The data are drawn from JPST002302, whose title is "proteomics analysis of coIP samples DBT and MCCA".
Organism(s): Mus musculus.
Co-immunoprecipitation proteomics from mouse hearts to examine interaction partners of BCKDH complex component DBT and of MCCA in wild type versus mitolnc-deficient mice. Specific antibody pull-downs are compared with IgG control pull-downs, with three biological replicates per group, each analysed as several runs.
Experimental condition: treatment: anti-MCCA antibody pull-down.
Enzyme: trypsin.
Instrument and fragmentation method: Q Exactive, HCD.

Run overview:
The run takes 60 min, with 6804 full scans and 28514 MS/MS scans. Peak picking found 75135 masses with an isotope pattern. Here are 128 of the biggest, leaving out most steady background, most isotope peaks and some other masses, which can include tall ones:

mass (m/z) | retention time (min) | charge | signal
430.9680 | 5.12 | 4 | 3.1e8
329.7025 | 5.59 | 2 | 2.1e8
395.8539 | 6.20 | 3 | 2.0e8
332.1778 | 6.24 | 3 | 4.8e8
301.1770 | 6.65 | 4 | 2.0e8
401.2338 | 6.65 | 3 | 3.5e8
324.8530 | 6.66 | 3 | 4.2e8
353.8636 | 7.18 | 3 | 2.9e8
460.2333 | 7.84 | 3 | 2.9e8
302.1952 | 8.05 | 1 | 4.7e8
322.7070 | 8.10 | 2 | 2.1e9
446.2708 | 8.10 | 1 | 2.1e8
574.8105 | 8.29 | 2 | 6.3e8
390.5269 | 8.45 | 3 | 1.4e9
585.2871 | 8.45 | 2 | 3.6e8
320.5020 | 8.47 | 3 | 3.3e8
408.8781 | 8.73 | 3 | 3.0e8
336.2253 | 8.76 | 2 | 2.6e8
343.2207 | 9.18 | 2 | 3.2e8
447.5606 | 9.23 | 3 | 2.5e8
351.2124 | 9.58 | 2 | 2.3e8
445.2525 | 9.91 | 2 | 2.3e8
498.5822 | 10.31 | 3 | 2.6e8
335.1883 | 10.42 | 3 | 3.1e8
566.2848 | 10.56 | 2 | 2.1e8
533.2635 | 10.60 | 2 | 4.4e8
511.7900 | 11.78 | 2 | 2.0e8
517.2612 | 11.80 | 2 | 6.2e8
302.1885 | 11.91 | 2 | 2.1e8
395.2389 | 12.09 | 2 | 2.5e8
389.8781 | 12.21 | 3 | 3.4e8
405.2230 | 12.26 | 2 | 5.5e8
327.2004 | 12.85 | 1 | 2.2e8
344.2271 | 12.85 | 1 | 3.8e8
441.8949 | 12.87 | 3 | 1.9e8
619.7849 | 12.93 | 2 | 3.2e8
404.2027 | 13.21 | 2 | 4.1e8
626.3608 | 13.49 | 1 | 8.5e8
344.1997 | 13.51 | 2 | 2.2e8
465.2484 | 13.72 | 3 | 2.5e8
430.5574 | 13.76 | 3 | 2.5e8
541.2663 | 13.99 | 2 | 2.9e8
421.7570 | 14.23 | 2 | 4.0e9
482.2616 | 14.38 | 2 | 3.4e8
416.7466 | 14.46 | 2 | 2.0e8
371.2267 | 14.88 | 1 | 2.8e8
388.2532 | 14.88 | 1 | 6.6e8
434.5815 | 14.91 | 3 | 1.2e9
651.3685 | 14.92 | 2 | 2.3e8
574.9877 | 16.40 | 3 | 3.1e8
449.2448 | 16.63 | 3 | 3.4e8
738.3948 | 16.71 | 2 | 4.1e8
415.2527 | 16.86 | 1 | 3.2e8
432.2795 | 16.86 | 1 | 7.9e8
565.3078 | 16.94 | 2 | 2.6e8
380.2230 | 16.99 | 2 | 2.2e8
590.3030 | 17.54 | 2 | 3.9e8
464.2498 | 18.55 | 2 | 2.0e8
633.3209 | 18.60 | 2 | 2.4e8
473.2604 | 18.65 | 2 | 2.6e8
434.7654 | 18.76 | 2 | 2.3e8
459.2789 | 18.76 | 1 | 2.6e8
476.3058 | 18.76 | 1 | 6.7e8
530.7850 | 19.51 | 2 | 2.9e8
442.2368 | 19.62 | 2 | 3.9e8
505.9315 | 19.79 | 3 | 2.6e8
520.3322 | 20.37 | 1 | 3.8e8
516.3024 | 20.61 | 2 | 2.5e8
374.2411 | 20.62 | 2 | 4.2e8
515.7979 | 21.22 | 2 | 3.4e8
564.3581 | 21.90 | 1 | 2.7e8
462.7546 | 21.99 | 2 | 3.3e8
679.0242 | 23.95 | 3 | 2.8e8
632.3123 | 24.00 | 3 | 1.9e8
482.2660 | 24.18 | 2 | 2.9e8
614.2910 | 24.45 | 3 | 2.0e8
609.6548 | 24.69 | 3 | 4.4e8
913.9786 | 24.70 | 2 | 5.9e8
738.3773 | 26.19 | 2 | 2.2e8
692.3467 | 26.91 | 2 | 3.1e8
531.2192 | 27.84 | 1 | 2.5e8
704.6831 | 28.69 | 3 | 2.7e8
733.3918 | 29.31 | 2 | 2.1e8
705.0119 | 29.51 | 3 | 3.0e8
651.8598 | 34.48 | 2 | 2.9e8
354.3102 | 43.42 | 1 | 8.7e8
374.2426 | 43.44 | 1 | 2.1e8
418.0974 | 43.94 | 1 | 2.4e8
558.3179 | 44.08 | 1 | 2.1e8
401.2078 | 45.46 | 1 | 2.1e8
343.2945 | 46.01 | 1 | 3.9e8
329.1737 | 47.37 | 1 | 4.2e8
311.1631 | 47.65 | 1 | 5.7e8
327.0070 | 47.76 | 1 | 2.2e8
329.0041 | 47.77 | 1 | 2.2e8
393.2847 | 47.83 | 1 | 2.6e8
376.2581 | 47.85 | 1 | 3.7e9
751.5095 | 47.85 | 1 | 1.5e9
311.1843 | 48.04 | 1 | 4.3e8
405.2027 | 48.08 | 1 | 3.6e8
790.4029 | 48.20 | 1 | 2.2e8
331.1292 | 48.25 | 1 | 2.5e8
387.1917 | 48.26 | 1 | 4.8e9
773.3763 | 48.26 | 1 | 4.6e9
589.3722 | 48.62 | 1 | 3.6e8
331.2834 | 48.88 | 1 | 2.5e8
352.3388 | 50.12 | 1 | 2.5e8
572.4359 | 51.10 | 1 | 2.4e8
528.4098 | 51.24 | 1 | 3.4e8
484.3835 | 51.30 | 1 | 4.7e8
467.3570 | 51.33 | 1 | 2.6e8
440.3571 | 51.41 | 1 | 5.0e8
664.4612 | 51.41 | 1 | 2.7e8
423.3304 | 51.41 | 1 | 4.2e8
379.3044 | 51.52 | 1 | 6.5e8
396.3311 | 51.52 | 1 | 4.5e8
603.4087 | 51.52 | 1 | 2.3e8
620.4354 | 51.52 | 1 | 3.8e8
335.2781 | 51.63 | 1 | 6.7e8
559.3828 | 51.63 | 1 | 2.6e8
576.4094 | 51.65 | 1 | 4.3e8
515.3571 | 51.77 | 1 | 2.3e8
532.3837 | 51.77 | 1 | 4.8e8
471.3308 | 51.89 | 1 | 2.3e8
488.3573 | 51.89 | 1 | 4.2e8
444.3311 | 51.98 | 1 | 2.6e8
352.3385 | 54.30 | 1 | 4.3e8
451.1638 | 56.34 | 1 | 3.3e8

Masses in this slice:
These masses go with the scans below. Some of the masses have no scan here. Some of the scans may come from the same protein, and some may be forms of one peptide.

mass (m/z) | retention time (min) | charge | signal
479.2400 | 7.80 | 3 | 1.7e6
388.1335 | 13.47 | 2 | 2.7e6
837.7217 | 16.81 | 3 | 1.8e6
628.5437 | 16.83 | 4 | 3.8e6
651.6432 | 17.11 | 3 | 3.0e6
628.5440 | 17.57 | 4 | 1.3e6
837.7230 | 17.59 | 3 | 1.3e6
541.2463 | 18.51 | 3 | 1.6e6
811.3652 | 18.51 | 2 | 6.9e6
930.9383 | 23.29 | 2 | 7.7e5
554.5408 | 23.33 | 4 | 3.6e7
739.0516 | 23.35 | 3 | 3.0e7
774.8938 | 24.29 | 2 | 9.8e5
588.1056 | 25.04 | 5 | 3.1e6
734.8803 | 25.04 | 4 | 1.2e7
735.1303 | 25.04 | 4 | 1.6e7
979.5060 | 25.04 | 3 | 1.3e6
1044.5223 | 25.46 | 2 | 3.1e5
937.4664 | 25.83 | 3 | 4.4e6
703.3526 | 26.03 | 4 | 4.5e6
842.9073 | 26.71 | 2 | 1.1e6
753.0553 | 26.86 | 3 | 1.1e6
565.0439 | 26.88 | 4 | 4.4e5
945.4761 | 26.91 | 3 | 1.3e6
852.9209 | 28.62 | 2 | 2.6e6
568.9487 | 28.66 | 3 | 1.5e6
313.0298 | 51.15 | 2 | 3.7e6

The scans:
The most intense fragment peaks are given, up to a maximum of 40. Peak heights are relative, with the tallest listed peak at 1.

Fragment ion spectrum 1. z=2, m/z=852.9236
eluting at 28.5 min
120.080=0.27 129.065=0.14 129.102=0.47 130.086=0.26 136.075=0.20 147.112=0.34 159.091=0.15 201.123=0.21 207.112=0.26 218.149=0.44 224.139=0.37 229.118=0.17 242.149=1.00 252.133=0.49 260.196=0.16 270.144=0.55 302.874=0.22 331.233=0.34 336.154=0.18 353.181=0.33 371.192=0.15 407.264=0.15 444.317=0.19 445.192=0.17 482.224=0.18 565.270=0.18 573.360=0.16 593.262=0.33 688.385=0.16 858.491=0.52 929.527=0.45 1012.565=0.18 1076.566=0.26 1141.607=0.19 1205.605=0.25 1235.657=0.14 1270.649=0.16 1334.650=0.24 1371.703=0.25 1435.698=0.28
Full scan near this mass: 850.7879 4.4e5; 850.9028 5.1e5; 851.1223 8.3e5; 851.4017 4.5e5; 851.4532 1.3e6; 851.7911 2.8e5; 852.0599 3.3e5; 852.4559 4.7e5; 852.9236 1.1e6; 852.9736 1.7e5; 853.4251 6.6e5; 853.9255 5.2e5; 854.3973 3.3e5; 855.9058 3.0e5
Proposed sequence: (ac)-NLTEEM(ox)AGLDEIIAK
Probability correct: 85%
Competing matches: other (15%)
Assigned peaks:
120.080=0.27(?) 129.065=0.14(a1) 129.102=0.47(y1-H2O) 130.086=0.26(y1-NH3) 136.075=0.20(?) 147.112=0.34(y1) 159.091=0.15(?) 201.123=0.21(y2-NH3) 207.112=0.26(?) 218.149=0.44(y2) 224.139=0.37(?) 229.118=0.17(int. LD) 242.149=1.00(a2) 252.133=0.49(b2-H2O) 260.196=0.16(?) 270.144=0.55(b2) 302.874=0.22(?) 331.233=0.34(y3) 336.154=0.18(?) 353.181=0.33(b3-H2O) 371.192=0.15(b3) 407.264=0.15(?) 444.317=0.19(y4) 445.192=0.17(?) 482.224=0.18(b4-H2O) 565.270=0.18(?) 573.360=0.16(y5) 593.262=0.33(?) 688.385=0.16(y6) 858.491=0.52(y8) 929.527=0.45(y9) 1012.565=0.18(y10-CH4SO) 1076.566=0.26(y10) 1141.607=0.19(y11-CH4SO) 1205.605=0.25(y11) 1235.657=0.14(?) 1270.649=0.16(y12-CH4SO) 1334.650=0.24(y12) 1371.703=0.25(y13-CH4SO) 1435.698=0.28(y13)

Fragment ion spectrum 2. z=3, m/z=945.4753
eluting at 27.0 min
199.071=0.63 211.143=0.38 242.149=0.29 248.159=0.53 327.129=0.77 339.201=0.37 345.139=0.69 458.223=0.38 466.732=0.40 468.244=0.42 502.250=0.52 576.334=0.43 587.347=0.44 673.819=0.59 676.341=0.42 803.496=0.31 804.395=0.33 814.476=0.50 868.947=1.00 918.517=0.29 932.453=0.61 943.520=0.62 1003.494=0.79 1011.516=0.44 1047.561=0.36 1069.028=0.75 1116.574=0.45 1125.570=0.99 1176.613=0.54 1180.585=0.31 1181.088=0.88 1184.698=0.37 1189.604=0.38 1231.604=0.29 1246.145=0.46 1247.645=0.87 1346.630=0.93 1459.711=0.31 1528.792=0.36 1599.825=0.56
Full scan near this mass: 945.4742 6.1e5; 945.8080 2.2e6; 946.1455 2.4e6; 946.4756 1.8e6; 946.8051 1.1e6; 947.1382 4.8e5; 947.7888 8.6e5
Proposed sequence: (+26)-ALQEAHQQALDDLQAEEDKVNTLTK
Probability correct: 80%
Competing matches: other (20%)
Assigned peaks:
199.071=0.63(?) 211.143=0.38(b2) 242.149=0.29(int. LQ) 248.159=0.53(y2) 327.129=0.77(?) 339.201=0.37(b3) 345.139=0.69(?) 458.223=0.38(b8-NH3²⁺) 466.732=0.40(b8²⁺) 468.244=0.42(b4) 502.250=0.52(b9²⁺) 576.334=0.43(y5) 587.347=0.44(?) 673.819=0.59(b12²⁺) 676.341=0.42(b6) 803.496=0.31(y7) 804.395=0.33(b7) 814.476=0.50(?) 868.947=1.00(?) 918.517=0.29(y8) 932.453=0.61(b8) 943.520=0.62(?) 1003.494=0.79(b9) 1011.516=0.44(?) 1047.561=0.36(y9) 1069.028=0.75(?) 1116.574=0.45(b10) 1125.570=0.99(?) 1176.613=0.54(y10) 1180.585=0.31(?) 1181.088=0.88(?) 1184.698=0.37(?) 1189.604=0.38(?) 1231.604=0.29(b11) 1246.145=0.46(?) 1247.645=0.87(y11) 1346.630=0.93(b12) 1459.711=0.31(b13) 1528.792=0.36(?) 1599.825=0.56(?)

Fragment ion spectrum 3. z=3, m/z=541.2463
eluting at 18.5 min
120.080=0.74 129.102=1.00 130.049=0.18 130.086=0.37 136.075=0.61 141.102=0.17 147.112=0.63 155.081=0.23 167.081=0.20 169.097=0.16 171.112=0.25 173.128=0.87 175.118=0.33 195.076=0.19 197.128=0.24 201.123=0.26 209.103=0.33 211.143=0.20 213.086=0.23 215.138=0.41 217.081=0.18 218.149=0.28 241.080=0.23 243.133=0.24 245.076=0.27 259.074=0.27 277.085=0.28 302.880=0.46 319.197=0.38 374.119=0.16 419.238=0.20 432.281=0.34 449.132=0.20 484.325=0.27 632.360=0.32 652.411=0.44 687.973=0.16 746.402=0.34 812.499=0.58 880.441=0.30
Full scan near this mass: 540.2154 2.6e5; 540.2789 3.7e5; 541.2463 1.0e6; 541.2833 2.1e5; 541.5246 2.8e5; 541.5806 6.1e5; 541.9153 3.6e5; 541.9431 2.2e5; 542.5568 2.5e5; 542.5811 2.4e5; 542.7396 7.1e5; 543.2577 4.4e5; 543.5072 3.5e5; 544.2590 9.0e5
Proposed sequence: LEDEEEMNAELTAK
Probability correct: 99%
Assigned peaks:
120.080=0.74(?) 129.102=1.00(y1-H2O) 130.049=0.18(?) 130.086=0.37(y1-NH3) 136.075=0.61(?) 141.102=0.17(?) 147.112=0.63(y1) 155.081=0.23(?) 167.081=0.20(?) 169.097=0.16(?) 171.112=0.25(?) 173.128=0.87(?) 175.118=0.33(?) 195.076=0.19(?) 197.128=0.24(?) 201.123=0.26(y2-NH3) 209.103=0.33(?) 211.143=0.20(?) 213.086=0.23(?) 215.138=0.41(a2) 217.081=0.18(?) 218.149=0.28(y2) 241.080=0.23(?) 243.133=0.24(b2) 245.076=0.27(?) 259.074=0.27(?) 277.085=0.28(?) 302.880=0.46(?) 319.197=0.38(y3) 374.119=0.16(int. EDE) 419.238=0.20(?) 432.281=0.34(y4) 449.132=0.20(?) 484.325=0.27(?) 632.360=0.32(y6) 652.411=0.44(?) 687.973=0.16(?) 746.402=0.34(y7) 812.499=0.58(?) 880.441=0.30(?)

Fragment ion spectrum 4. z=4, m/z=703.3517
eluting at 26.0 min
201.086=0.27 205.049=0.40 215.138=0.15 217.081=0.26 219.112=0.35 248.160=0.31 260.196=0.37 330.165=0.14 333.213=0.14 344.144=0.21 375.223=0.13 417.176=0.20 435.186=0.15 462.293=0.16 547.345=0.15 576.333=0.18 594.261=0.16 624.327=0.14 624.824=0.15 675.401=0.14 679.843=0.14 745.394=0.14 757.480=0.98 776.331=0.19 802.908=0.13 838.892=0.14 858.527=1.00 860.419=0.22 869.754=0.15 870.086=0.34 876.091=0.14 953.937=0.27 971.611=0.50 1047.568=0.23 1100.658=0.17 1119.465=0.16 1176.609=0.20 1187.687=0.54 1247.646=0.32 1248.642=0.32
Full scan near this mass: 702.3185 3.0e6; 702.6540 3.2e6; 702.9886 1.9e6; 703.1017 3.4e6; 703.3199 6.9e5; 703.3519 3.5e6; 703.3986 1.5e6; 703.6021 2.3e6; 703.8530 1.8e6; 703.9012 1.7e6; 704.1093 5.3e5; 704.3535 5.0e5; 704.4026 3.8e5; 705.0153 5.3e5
Proposed sequence: ALQEAHQQALDDLQ(deam)AEEDKVNTLTK selected as M+1
Probability correct: 90%
Assigned peaks:
201.086=0.27(?) 205.049=0.40(?) 215.138=0.15(?) 217.081=0.26(?) 219.112=0.35(?) 248.160=0.31(y2) 260.196=0.37(?) 330.165=0.14(?) 333.213=0.14(?) 344.144=0.21(int. LDD) 375.223=0.13(?) 417.176=0.20(?) 435.186=0.15(?) 462.293=0.16(y4) 547.345=0.15(?) 576.333=0.18(y5) 594.261=0.16(?) 624.327=0.14(y11²⁺) 624.824=0.15(y11²⁺ M+1) 675.401=0.14(y6) 679.843=0.14(y12-H2O²⁺) 745.394=0.14(y13²⁺) 757.480=0.98(?) 776.331=0.19(?) 802.908=0.13(y14²⁺) 838.892=0.14(?) 858.527=1.00(?) 860.419=0.22(y15²⁺) 869.754=0.15(?) 870.086=0.34(?) 876.091=0.14(?) 953.937=0.27(?) 971.611=0.50(?) 1047.568=0.23(y9) 1100.658=0.17(?) 1119.465=0.16(?) 1176.609=0.20(y10) 1187.687=0.54(?) 1247.646=0.32(y11) 1248.642=0.32(y11 M+1)

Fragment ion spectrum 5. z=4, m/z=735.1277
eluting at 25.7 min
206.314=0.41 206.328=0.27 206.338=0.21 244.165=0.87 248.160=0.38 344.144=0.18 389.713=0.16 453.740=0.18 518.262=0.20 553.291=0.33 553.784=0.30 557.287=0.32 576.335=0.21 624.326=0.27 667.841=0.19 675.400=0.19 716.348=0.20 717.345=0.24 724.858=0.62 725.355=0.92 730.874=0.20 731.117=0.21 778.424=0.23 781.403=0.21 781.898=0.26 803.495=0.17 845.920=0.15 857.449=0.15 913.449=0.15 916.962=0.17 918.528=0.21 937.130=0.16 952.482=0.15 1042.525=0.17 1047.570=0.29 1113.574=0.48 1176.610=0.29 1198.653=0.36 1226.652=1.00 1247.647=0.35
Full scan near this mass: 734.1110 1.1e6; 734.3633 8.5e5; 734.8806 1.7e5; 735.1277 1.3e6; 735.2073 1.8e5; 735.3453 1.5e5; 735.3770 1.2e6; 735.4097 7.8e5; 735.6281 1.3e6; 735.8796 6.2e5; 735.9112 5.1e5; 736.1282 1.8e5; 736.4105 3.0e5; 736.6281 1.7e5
Proposed sequence: KALQEAHQQALDDLQ(deam)AEEDKVNTLTK
Probability correct: 55%
Competing matches: KALQEAHQQ(deam)ALDDLQAEEDKVNTLTK (20%); KALQEAHQQALDDLQAEEDKVNTLTK selected as M+1 (10%); KALQEAHQ(deam)QALDDLQAEEDKVNTLTK (5%)
Assigned peaks for the first candidate:
206.314=0.41(?) 206.328=0.27(?) 206.338=0.21(?) 244.165=0.87(?) 248.160=0.38(y2) 344.144=0.18(int. LDD) 389.713=0.16(b7²⁺) 453.740=0.18(b8²⁺) 518.262=0.20(?) 553.291=0.33(b10²⁺) 553.784=0.30(?) 557.287=0.32(?) 576.335=0.21(y5) 624.326=0.27(y11²⁺) 667.841=0.19(?) 675.400=0.19(y6) 716.348=0.20(b13-NH3²⁺) 717.345=0.24(?) 724.858=0.62(b13²⁺) 725.355=0.92(b13²⁺ M+1) 730.874=0.20(prec-NH3⁴⁺) 731.117=0.21(?) 778.424=0.23(b7) 781.403=0.21(b14²⁺) 781.898=0.26(b14²⁺ M+1) 803.495=0.17(y7) 845.920=0.15(b15²⁺) 857.449=0.15(?) 913.449=0.15(y24³⁺) 916.962=0.17(y16²⁺) 918.528=0.21(y8) 937.130=0.16(y25³⁺) 952.482=0.15(y17²⁺) 1042.525=0.17(?) 1047.570=0.29(y9) 1113.574=0.48(?) 1176.610=0.29(y10) 1198.653=0.36(?) 1226.652=1.00(?) 1247.647=0.35(y11)

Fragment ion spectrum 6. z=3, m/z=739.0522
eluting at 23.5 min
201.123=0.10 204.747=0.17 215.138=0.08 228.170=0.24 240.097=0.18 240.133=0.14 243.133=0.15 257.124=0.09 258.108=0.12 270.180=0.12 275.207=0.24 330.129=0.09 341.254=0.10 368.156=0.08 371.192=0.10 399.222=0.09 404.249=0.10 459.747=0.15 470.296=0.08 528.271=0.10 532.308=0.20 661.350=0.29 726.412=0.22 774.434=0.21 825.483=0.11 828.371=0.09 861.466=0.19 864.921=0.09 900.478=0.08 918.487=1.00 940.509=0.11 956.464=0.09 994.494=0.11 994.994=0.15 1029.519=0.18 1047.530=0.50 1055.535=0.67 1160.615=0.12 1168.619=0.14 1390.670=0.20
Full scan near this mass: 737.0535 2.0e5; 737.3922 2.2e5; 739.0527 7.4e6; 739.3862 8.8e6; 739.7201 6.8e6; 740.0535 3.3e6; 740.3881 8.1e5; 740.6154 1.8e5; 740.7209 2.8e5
Proposed sequence: VKLEQQVDDLEGSLEQEKK
Probability correct: 99%
Assigned peaks:
201.123=0.10(int. SL) 204.747=0.17(?) 215.138=0.08(int. LE-CO) 228.170=0.24(b2) 240.097=0.18(int. EQ-H2O) 240.133=0.14(?) 243.133=0.15(int. LE) 257.124=0.09(int. QQ) 258.108=0.12(int. EQ) 270.180=0.12(?) 275.207=0.24(y2) 330.129=0.09(int. VDD) 341.254=0.10(b3) 368.156=0.08(?) 371.192=0.10(int. LEQ) 399.222=0.09(?) 404.249=0.10(y3) 459.747=0.15(y8²⁺) 470.296=0.08(b4) 528.271=0.10(b9²⁺) 532.308=0.20(y4) 661.350=0.29(y5) 726.412=0.22(b6) 774.434=0.21(y6) 825.483=0.11(b7) 828.371=0.09(?) 861.466=0.19(y7) 864.921=0.09(y15-NH3²⁺) 900.478=0.08(y8-H2O) 918.487=1.00(y8) 940.509=0.11(b8) 956.464=0.09(?) 994.494=0.11(y17²⁺) 994.994=0.15(y17²⁺ M+1) 1029.519=0.18(y9-H2O) 1047.530=0.50(y9) 1055.535=0.67(b9) 1160.615=0.12(y10) 1168.619=0.14(b10) 1390.670=0.20(y12)

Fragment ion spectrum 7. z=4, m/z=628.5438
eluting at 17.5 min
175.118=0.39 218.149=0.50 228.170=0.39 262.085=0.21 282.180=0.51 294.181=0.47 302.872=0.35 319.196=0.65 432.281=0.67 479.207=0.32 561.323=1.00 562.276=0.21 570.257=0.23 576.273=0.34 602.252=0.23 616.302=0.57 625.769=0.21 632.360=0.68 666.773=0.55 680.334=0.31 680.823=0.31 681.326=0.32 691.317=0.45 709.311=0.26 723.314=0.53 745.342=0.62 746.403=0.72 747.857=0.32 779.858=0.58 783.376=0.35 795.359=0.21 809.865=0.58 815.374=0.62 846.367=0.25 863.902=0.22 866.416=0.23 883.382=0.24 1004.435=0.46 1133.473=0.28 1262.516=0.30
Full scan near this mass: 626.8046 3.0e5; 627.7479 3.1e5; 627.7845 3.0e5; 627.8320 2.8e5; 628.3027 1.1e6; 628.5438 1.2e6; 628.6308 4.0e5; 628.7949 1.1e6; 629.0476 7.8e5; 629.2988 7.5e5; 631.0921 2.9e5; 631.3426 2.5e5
Compared with scan 3, the neutral mass is about 889.43 Da heavier. Recurring here: scan 3's y2, y3, y4, y6 and y7.
Proposed sequence: VKEMTERLEDEEEM(ox)NAELTAK
Probability correct: 99%
Assigned peaks:
175.118=0.39(?) 218.149=0.50(y2) 228.170=0.39(b2) 262.085=0.21(int. M(ox)N) 282.180=0.51(?) 294.181=0.47(?) 302.872=0.35(?) 319.196=0.65(y3) 432.281=0.67(y4) 479.207=0.32(?) 561.323=1.00(y5) 562.276=0.21(?) 570.257=0.23(?) 576.273=0.34(?) 602.252=0.23(?) 616.302=0.57(b10²⁺) 625.769=0.21(?) 632.360=0.68(y6) 666.773=0.55(?) 680.334=0.31(?) 680.823=0.31(b11²⁺) 681.326=0.32(b11²⁺ M+1) 691.317=0.45(?) 709.311=0.26(?) 723.314=0.53(?) 745.342=0.62(b12²⁺) 746.403=0.72(y7) 747.857=0.32(?) 779.858=0.58(?) 783.376=0.35(?) 795.359=0.21(?) 809.865=0.58(b13²⁺) 815.374=0.62(?) 846.367=0.25(?) 863.902=0.22(?) 866.416=0.23(?) 883.382=0.24(b14²⁺) 1004.435=0.46(?) 1133.473=0.28(?) 1262.516=0.30(?)

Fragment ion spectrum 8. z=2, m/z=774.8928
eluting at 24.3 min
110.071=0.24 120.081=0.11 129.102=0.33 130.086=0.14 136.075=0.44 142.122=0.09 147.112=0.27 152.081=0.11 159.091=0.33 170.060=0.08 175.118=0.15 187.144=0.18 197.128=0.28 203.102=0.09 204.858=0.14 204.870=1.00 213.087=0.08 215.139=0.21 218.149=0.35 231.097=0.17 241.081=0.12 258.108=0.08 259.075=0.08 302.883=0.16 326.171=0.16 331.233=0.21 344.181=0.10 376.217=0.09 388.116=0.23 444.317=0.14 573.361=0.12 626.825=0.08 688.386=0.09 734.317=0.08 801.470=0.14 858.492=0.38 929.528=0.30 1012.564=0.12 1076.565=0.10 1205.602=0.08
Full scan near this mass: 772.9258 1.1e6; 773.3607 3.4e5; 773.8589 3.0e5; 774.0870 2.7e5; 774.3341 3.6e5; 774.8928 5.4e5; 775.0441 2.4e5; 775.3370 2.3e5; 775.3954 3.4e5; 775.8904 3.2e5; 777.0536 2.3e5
Against scan 1, this peptide measures about 156.06 Da lighter. Recurring here: scan 1's y3, y4, y5, y6, y8, y9, y10 and y11.
Proposed sequence: LTEEM(ox)AGLDEIIAK
Probability correct: 99%
Assigned peaks:
110.071=0.24(?) 120.081=0.11(?) 129.102=0.33(y1-H2O) 130.086=0.14(y1-NH3) 136.075=0.44(?) 142.122=0.09(?) 147.112=0.27(y1) 152.081=0.11(?) 159.091=0.33(?) 170.060=0.08(?) 175.118=0.15(?) 187.144=0.18(a2) 197.128=0.28(b2-H2O) 203.102=0.09(int. TE-CO) 204.858=0.14(?) 204.870=1.00(?) 213.087=0.08(int. TE-H2O) 215.139=0.21(b2) 218.149=0.35(y2) 231.097=0.17(int. TE) 241.081=0.12(?) 258.108=0.08(?) 259.075=0.08(?) 302.883=0.16(?) 326.171=0.16(b3-H2O) 331.233=0.21(y3) 344.181=0.10(b3) 376.217=0.09(?) 388.116=0.23(?) 444.317=0.14(y4) 573.361=0.12(y5) 626.825=0.08(?) 688.386=0.09(y6) 734.317=0.08(?) 801.470=0.14(y7) 858.492=0.38(y8) 929.528=0.30(y9) 1012.564=0.12(y10-CH4SO) 1076.565=0.10(y10) 1205.602=0.08(y11)

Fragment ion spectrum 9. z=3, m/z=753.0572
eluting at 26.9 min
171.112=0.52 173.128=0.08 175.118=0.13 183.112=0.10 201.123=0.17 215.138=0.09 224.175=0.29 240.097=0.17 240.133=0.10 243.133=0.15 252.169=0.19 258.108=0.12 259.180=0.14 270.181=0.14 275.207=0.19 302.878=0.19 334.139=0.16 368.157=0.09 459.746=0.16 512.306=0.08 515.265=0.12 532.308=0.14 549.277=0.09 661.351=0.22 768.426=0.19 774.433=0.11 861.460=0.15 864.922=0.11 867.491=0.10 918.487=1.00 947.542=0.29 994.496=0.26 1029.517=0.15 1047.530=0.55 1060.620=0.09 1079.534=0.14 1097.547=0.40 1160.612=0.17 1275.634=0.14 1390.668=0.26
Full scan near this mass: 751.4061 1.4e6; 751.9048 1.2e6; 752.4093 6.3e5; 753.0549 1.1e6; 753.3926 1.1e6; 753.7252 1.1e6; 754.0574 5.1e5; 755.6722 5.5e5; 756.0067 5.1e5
Relative to scan 6, the neutral mass is about 42.01 Da heavier. The peaks in common include scan 6's y6, y7, y8, y8²⁺, y9, y10, y12 and y17²⁺. Moved by the same mass: scan 6's b2 to 270.181, b4 to 512.306, b6 to 768.426, b7 to 867.491, b9 to 1097.547.
Proposed sequence: (ac)-VKLEQQVDDLEGSLEQEKK
Probability correct: 90%
Assigned peaks:
171.112=0.52(?) 173.128=0.08(int. SL-CO) 175.118=0.13(?) 183.112=0.10(int. SL-H2O) 201.123=0.17(int. SL) 215.138=0.09(int. LE-CO) 224.175=0.29(?) 240.097=0.17(int. EQ-H2O) 240.133=0.10(?) 243.133=0.15(int. LE) 252.169=0.19(b2-H2O) 258.108=0.12(int. EQ) 259.180=0.14(?) 270.181=0.14(b2) 275.207=0.19(y2) 302.878=0.19(?) 334.139=0.16(?) 368.157=0.09(?) 459.746=0.16(y8²⁺) 512.306=0.08(b4) 515.265=0.12(y9-H2O²⁺) 532.308=0.14(y4) 549.277=0.09(b9²⁺) 661.351=0.22(y5) 768.426=0.19(b6) 774.433=0.11(y6) 861.460=0.15(y7) 864.922=0.11(y15-NH3²⁺) 867.491=0.10(b7) 918.487=1.00(y8) 947.542=0.29(?) 994.496=0.26(y17²⁺) 1029.517=0.15(y9-H2O) 1047.530=0.55(y9) 1060.620=0.09(?) 1079.534=0.14(b9-H2O) 1097.547=0.40(b9) 1160.612=0.17(y10) 1275.634=0.14(y11) 1390.668=0.26(y12)

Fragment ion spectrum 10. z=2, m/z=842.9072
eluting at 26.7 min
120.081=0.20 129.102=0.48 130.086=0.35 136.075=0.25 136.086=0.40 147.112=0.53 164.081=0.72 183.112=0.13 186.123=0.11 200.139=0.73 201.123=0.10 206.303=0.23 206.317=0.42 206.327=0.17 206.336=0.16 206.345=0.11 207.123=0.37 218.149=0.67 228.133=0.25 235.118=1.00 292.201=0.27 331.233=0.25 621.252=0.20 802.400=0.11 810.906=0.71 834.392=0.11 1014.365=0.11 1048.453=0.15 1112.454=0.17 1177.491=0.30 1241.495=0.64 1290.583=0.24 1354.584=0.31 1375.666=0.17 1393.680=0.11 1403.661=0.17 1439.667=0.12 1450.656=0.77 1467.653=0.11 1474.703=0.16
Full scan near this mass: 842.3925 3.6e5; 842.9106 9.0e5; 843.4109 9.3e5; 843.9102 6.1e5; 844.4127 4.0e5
Proposed sequence: NLTEEM(ox)AGLDEIIAK, carrying a sodium ion in place of a proton (+21.982 Da) at an undetermined site
Probability correct: 40%
Competing matches: other (60%)
Assigned peaks:
120.081=0.20(?) 129.102=0.48(y1-H2O) 130.086=0.35(y1-NH3) 136.075=0.25(?) 136.086=0.40(?) 147.112=0.53(y1) 164.081=0.72(?) 183.112=0.13(?) 186.123=0.11(?) 200.139=0.73(a2) 201.123=0.10(y2-NH3) 206.303=0.23(?) 206.317=0.42(?) 206.327=0.17(?) 206.336=0.16(?) 206.345=0.11(?) 207.123=0.37(?) 218.149=0.67(y2) 228.133=0.25(b2) 235.118=1.00(?) 292.201=0.27(?) 331.233=0.25(y3) 621.252=0.20(?) 802.400=0.11(?) 810.906=0.71(prec-CH4SO²⁺) 834.392=0.11(prec-NH3²⁺) 1014.365=0.11(?) 1048.453=0.15(b10-CH4SO) 1112.454=0.17(b10) 1177.491=0.30(b11-CH4SO) 1241.495=0.64(b11) 1290.583=0.24(b12-CH4SO) 1354.584=0.31(b12) 1375.666=0.17(?) 1393.680=0.11(y13-CH4SO) 1403.661=0.17(b13-CH4SO) 1439.667=0.12(y13-H2O) 1450.656=0.77(?) 1467.653=0.11(b13) 1474.703=0.16(b14-CH4SO)

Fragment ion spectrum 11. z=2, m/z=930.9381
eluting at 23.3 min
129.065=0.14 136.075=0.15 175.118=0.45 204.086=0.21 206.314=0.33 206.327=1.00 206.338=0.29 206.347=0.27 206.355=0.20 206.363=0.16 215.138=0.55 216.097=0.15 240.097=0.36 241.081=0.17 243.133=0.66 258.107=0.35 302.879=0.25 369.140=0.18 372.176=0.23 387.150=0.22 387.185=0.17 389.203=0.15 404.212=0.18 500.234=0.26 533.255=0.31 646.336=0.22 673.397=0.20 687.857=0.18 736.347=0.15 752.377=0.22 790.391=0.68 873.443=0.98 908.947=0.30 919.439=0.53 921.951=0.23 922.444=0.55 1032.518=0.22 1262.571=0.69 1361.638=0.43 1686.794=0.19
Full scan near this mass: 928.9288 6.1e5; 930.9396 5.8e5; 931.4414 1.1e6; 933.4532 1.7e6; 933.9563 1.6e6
Proposed sequence: LEQ(deam)QVDDLEGSLEQEK
Probability correct: 98%
Assigned peaks:
129.065=0.14(?) 136.075=0.15(?) 175.118=0.45(?) 204.086=0.21(?) 206.314=0.33(?) 206.327=1.00(?) 206.338=0.29(?) 206.347=0.27(?) 206.355=0.20(?) 206.363=0.16(?) 215.138=0.55(a2) 216.097=0.15(?) 240.097=0.36(?) 241.081=0.17(?) 243.133=0.66(b2) 258.107=0.35(int. Q(deam)Q) 302.879=0.25(?) 369.140=0.18(int. EQ(deam)Q-H2O) 372.176=0.23(b3) 387.150=0.22(int. EQ(deam)Q) 387.185=0.17(y3-NH3) 389.203=0.15(?) 404.212=0.18(y3) 500.234=0.26(b4) 533.255=0.31(y4) 646.336=0.22(y5) 673.397=0.20(?) 687.857=0.18(?) 736.347=0.15(y13-H2O²⁺) 752.377=0.22(?) 790.391=0.68(y7) 873.443=0.98(?) 908.947=0.30(?) 919.439=0.53(y8) 921.951=0.23(?) 922.444=0.55(?) 1032.518=0.22(y9) 1262.571=0.69(y11) 1361.638=0.43(y12) 1686.794=0.19(?)

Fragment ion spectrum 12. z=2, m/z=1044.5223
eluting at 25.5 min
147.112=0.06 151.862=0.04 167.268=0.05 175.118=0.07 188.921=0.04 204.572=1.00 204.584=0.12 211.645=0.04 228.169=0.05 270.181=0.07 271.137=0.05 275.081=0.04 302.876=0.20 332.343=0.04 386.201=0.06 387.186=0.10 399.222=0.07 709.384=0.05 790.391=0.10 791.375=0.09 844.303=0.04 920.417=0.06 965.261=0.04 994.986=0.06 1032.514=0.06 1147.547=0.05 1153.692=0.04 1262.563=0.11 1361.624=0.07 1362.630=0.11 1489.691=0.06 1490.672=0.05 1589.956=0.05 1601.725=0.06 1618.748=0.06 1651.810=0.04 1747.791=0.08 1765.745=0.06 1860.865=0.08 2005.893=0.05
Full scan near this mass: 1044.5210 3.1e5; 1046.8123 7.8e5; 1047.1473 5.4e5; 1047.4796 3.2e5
Against scan 11, the neutral mass is about 227.17 Da heavier. Recurring here: that scan's y7, y9, y11 and y12.
Proposed sequence: VKLEQQ(deam)VDDLEGSLEQEK
Probability correct: 55%
Competing matches: VKLEQ(deam)QVDDLEGSLEQEK (40%)
Too few site-determining ions to place the modification firmly.
Assigned peaks for the first candidate:
147.112=0.06(y1) 151.862=0.04(?) 167.268=0.05(?) 175.118=0.07(?) 188.921=0.04(?) 204.572=1.00(?) 204.584=0.12(?) 211.645=0.04(?) 228.169=0.05(b2) 270.181=0.07(?) 271.137=0.05(?) 275.081=0.04(?) 302.876=0.20(?) 332.343=0.04(?) 386.201=0.06(y3-H2O) 387.186=0.10(y3-NH3) 399.222=0.07(?) 709.384=0.05(b6-H2O) 790.391=0.10(y7) 791.375=0.09(?) 844.303=0.04(?) 920.417=0.06(?) 965.261=0.04(?) 994.986=0.06(y17²⁺) 1032.514=0.06(y9) 1147.547=0.05(y10) 1153.692=0.04(?) 1262.563=0.11(y11) 1361.624=0.07(y12) 1362.630=0.11(y12 M+1) 1489.691=0.06(?) 1490.672=0.05(y13) 1589.956=0.05(?) 1601.725=0.06(y14-NH3) 1618.748=0.06(y14) 1651.810=0.04(?) 1747.791=0.08(y15) 1765.745=0.06(?) 1860.865=0.08(y16) 2005.893=0.05(?)

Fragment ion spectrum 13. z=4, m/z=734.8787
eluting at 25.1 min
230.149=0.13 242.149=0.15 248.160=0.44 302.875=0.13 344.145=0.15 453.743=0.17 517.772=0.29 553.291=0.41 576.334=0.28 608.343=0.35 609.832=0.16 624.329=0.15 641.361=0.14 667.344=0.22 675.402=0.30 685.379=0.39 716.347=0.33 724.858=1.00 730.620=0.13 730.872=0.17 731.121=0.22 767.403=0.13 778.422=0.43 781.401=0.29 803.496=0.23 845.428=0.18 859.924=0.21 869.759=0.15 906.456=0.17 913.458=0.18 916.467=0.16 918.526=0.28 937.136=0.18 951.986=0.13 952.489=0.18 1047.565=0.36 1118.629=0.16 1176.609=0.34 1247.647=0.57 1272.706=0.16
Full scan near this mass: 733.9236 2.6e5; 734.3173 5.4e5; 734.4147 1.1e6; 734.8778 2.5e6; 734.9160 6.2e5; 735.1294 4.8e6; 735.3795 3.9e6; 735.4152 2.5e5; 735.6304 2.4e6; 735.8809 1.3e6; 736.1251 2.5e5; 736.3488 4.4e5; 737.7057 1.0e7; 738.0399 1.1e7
Proposed sequence: KALQEAHQQALDDLQAEEDKVNTLTK
Probability correct: 99%
Assigned peaks:
230.149=0.13(y2-H2O) 242.149=0.15(int. LQ) 248.160=0.44(y2) 302.875=0.13(?) 344.145=0.15(int. LDD) 453.743=0.17(b8²⁺) 517.772=0.29(b9²⁺) 553.291=0.41(b10²⁺) 576.334=0.28(y5) 608.343=0.35(?) 609.832=0.16(b11²⁺) 624.329=0.15(y11²⁺) 641.361=0.14(b6) 667.344=0.22(b12²⁺) 675.402=0.30(y6) 685.379=0.39(?) 716.347=0.33(b13-NH3²⁺) 724.858=1.00(b13²⁺) 730.620=0.13(prec-NH3⁴⁺) 730.872=0.17(prec-NH3⁴⁺ M+1) 731.121=0.22(prec-NH3⁴⁺ M+2) 767.403=0.13(?) 778.422=0.43(b7) 781.401=0.29(b14²⁺) 803.496=0.23(y7) 845.428=0.18(b15²⁺) 859.924=0.21(y15²⁺) 869.759=0.15(?) 906.456=0.17(?) 913.458=0.18(?) 916.467=0.16(y16²⁺) 918.526=0.28(y8) 937.136=0.18(?) 951.986=0.13(y17²⁺) 952.489=0.18(y17²⁺ M+1) 1047.565=0.36(y9) 1118.629=0.16(?) 1176.609=0.34(y10) 1247.647=0.57(y11) 1272.706=0.16(?)

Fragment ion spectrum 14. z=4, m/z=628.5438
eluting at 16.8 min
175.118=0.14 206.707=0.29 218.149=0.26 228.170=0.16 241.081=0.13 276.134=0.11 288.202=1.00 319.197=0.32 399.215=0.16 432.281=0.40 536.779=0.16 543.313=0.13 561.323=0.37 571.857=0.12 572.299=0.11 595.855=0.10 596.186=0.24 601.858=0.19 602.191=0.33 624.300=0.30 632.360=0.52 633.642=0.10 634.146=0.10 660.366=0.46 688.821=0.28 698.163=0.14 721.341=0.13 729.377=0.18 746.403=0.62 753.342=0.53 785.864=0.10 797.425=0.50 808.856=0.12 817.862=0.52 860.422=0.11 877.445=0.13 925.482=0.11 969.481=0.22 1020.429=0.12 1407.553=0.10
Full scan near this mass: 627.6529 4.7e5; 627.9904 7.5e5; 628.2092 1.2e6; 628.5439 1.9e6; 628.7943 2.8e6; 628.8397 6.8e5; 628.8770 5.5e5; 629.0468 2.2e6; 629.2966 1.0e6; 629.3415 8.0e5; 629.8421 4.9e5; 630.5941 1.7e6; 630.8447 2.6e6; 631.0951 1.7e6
Same precursor as scan 7. A modification may sit on another residue here, which would move the fragments between the two sites. The peaks in common include that scan's b2, y2, y3, y4, y5, y6 and y7.
Proposed sequence: VKEM(ox)TERLEDEEEMNAELTAK
Probability correct: 99%
Assigned peaks:
175.118=0.14(?) 206.707=0.29(?) 218.149=0.26(y2) 228.170=0.16(b2) 241.081=0.13(?) 276.134=0.11(?) 288.202=1.00(?) 319.197=0.32(y3) 399.215=0.16(?) 432.281=0.40(y4) 536.779=0.16(?) 543.313=0.13(y5-H2O) 561.323=0.37(y5) 571.857=0.12(?) 572.299=0.11(?) 595.855=0.10(?) 596.186=0.24(?) 601.858=0.19(?) 602.191=0.33(?) 624.300=0.30(b10²⁺) 632.360=0.52(y6) 633.642=0.10(?) 634.146=0.10(?) 660.366=0.46(?) 688.821=0.28(b11²⁺) 698.163=0.14(?) 721.341=0.13(?) 729.377=0.18(y7-NH3) 746.403=0.62(y7) 753.342=0.53(b12²⁺) 785.864=0.10(?) 797.425=0.50(?) 808.856=0.12(b13-H2O²⁺) 817.862=0.52(b13²⁺) 860.422=0.11(y8-NH3) 877.445=0.13(y8) 925.482=0.11(?) 969.481=0.22(?) 1020.429=0.12(?) 1407.553=0.10(?)

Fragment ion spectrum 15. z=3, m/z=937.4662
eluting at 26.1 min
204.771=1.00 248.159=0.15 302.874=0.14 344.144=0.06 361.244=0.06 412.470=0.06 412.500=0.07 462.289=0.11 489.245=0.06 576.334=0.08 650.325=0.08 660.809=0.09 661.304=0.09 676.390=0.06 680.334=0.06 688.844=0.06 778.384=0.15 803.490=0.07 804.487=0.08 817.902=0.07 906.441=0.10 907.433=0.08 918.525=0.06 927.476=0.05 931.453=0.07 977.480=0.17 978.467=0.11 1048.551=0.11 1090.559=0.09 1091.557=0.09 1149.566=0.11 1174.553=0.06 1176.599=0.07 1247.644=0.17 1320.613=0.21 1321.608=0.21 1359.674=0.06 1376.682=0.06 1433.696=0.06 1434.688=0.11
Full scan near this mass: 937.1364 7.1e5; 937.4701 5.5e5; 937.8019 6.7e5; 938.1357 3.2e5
Proposed sequence: ALQEAHQQALDDLQ(deam)AEEDKVNTLTK selected as M+1
Probability correct: 90%
Assigned peaks:
204.771=1.00(?) 248.159=0.15(y2) 302.874=0.14(?) 344.144=0.06(int. LDD) 361.244=0.06(y3) 412.470=0.06(?) 412.500=0.07(?) 462.289=0.11(y4) 489.245=0.06(b9²⁺) 576.334=0.08(y5) 650.325=0.08(b6) 660.809=0.09(b12²⁺) 661.304=0.09(?) 676.390=0.06(?) 680.334=0.06(y12-NH3²⁺) 688.844=0.06(y12²⁺) 778.384=0.15(b7) 803.490=0.07(y7) 804.487=0.08(y7 M+1) 817.902=0.07(?) 906.441=0.10(b8) 907.433=0.08(?) 918.525=0.06(y8) 927.476=0.05(?) 931.453=0.07(prec-NH3³⁺) 977.480=0.17(b9) 978.467=0.11(?) 1048.551=0.11(?) 1090.559=0.09(b10) 1091.557=0.09(b10 M+1) 1149.566=0.11(?) 1174.553=0.06(b21²⁺) 1176.599=0.07(y10) 1247.644=0.17(y11) 1320.613=0.21(b12) 1321.608=0.21(b12 M+1) 1359.674=0.06(y12-NH3) 1376.682=0.06(y12) 1433.696=0.06(b13) 1434.688=0.11(b13 M+1)

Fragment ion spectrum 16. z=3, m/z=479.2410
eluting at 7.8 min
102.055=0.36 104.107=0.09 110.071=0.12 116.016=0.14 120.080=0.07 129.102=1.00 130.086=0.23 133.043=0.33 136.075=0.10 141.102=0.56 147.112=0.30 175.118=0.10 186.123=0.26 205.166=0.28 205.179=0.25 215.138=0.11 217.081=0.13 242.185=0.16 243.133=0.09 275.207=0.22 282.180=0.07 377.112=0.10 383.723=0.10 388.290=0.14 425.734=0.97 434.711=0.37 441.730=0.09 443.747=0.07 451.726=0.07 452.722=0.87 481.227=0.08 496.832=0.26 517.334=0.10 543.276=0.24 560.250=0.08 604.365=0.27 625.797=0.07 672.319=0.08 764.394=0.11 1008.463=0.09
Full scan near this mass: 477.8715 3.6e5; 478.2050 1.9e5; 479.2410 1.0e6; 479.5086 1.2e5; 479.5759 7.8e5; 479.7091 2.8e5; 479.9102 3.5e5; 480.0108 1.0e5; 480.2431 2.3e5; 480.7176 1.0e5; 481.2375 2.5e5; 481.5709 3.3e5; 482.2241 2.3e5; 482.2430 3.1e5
Proposed sequence: K(cam)LEDEC(cam)SELKK
Probability correct: 55%
Competing matches: (cam)-KLEDEC(cam)SELKK (35%)
Too few site-determining ions to place the modification firmly.
Assigned peaks for the first candidate:
102.055=0.36(immonium E) 104.107=0.09(?) 110.071=0.12(?) 116.016=0.14(?) 120.080=0.07(?) 129.102=1.00(y1-H2O) 130.086=0.23(y1-NH3) 133.043=0.33(immonium C(cam)) 136.075=0.10(?) 141.102=0.56(b2-H2O²⁺) 147.112=0.30(y1) 175.118=0.10(?) 186.123=0.26(?) 205.166=0.28(?) 205.179=0.25(?) 215.138=0.11(?) 217.081=0.13(?) 242.185=0.16(?) 243.133=0.09(?) 275.207=0.22(y2) 282.180=0.07(b2-NH3) 377.112=0.10(int. EC(cam)S) 383.723=0.10(?) 388.290=0.14(y3) 425.734=0.97(?) 434.711=0.37(?) 441.730=0.09(?) 443.747=0.07(?) 451.726=0.07(?) 452.722=0.87(?) 481.227=0.08(?) 496.832=0.26(?) 517.334=0.10(y4) 543.276=0.24(b4) 560.250=0.08(y9-H2O²⁺) 604.365=0.27(y5) 625.797=0.07(y10²⁺) 672.319=0.08(b5) 764.394=0.11(y6) 1008.463=0.09(y8)

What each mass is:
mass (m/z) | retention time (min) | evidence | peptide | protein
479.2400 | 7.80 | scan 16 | K(cam)LEDEC(cam)SELKK (site uncertain) | Myh6 (or a close relative)
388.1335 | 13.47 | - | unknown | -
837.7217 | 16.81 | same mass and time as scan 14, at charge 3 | VKEM(ox)TERLEDEEEMNAELTAK | Myh6 (or a close relative)
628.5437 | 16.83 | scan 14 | VKEM(ox)TERLEDEEEMNAELTAK | Myh6 (or a close relative)
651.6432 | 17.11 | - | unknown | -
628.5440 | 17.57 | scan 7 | VKEMTERLEDEEEM(ox)NAELTAK | Myh6 (or a close relative)
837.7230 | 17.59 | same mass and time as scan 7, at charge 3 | VKEMTERLEDEEEM(ox)NAELTAK | Myh6 (or a close relative)
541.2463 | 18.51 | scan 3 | LEDEEEMNAELTAK | Myh6 (or a close relative)
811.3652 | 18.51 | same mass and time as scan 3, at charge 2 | LEDEEEMNAELTAK | Myh6 (or a close relative)
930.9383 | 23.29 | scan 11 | LEQ(deam)QVDDLEGSLEQEK | Myh6 (or a close relative)
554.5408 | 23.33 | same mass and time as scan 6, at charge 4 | VKLEQQVDDLEGSLEQEKK | Myh6 (or a close relative)
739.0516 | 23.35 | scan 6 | VKLEQQVDDLEGSLEQEKK | Myh6 (or a close relative)
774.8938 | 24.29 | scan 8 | LTEEM(ox)AGLDEIIAK | Myh6
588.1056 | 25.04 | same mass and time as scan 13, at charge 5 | KALQEAHQQALDDLQAEEDKVNTLTK | Myh6 (or a close relative)
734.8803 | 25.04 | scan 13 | KALQEAHQQALDDLQAEEDKVNTLTK | Myh6 (or a close relative)
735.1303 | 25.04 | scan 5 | KALQEAHQQALDDLQ(deam)AEEDKVNTLTK (modification uncertain) | Myh6 (or a close relative)
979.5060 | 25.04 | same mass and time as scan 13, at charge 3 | KALQEAHQQALDDLQAEEDKVNTLTK | Myh6 (or a close relative)
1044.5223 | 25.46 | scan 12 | VKLEQQ(deam)VDDLEGSLEQEK (site uncertain) | Myh6 (or a close relative)
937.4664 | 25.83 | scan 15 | ALQEAHQQALDDLQ(deam)AEEDKVNTLTK selected as M+1 | Myh6 (or a close relative)
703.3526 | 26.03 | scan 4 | ALQEAHQQALDDLQ(deam)AEEDKVNTLTK selected as M+1 | Myh6 (or a close relative)
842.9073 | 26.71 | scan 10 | NLTEEM(ox)AGLDEIIAK and a sodium ion in place of a proton (+21.982 Da), position not fixed by the fragments (only a guess) | Myh6, if the peptide is right
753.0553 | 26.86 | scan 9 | (ac)-VKLEQQVDDLEGSLEQEKK | Myh6 (or a close relative)
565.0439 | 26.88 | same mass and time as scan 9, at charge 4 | (ac)-VKLEQQVDDLEGSLEQEKK | Myh6 (or a close relative)
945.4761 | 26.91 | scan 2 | (+26)-ALQEAHQQALDDLQAEEDKVNTLTK (uncertain) | Myh6 (or a close relative), if the peptide is right
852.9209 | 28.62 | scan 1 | (ac)-NLTEEM(ox)AGLDEIIAK | Myh6
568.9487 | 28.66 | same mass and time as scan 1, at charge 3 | (ac)-NLTEEM(ox)AGLDEIIAK | Myh6
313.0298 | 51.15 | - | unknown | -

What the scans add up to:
- Scans 1, 3, 4, 5, 6, 7, 8, 9, 11, 12, 13, 14, 15 and 16: 10 peptides of Myosin-6 (Myh6, Q02566). These scans cover residues 921-941, 944-954, 979-993, 999-1024 and 1027-1045 of its 1938 residues. 8 of the peptides could also come from a close relative. Scans 2 and 10 may belong here too.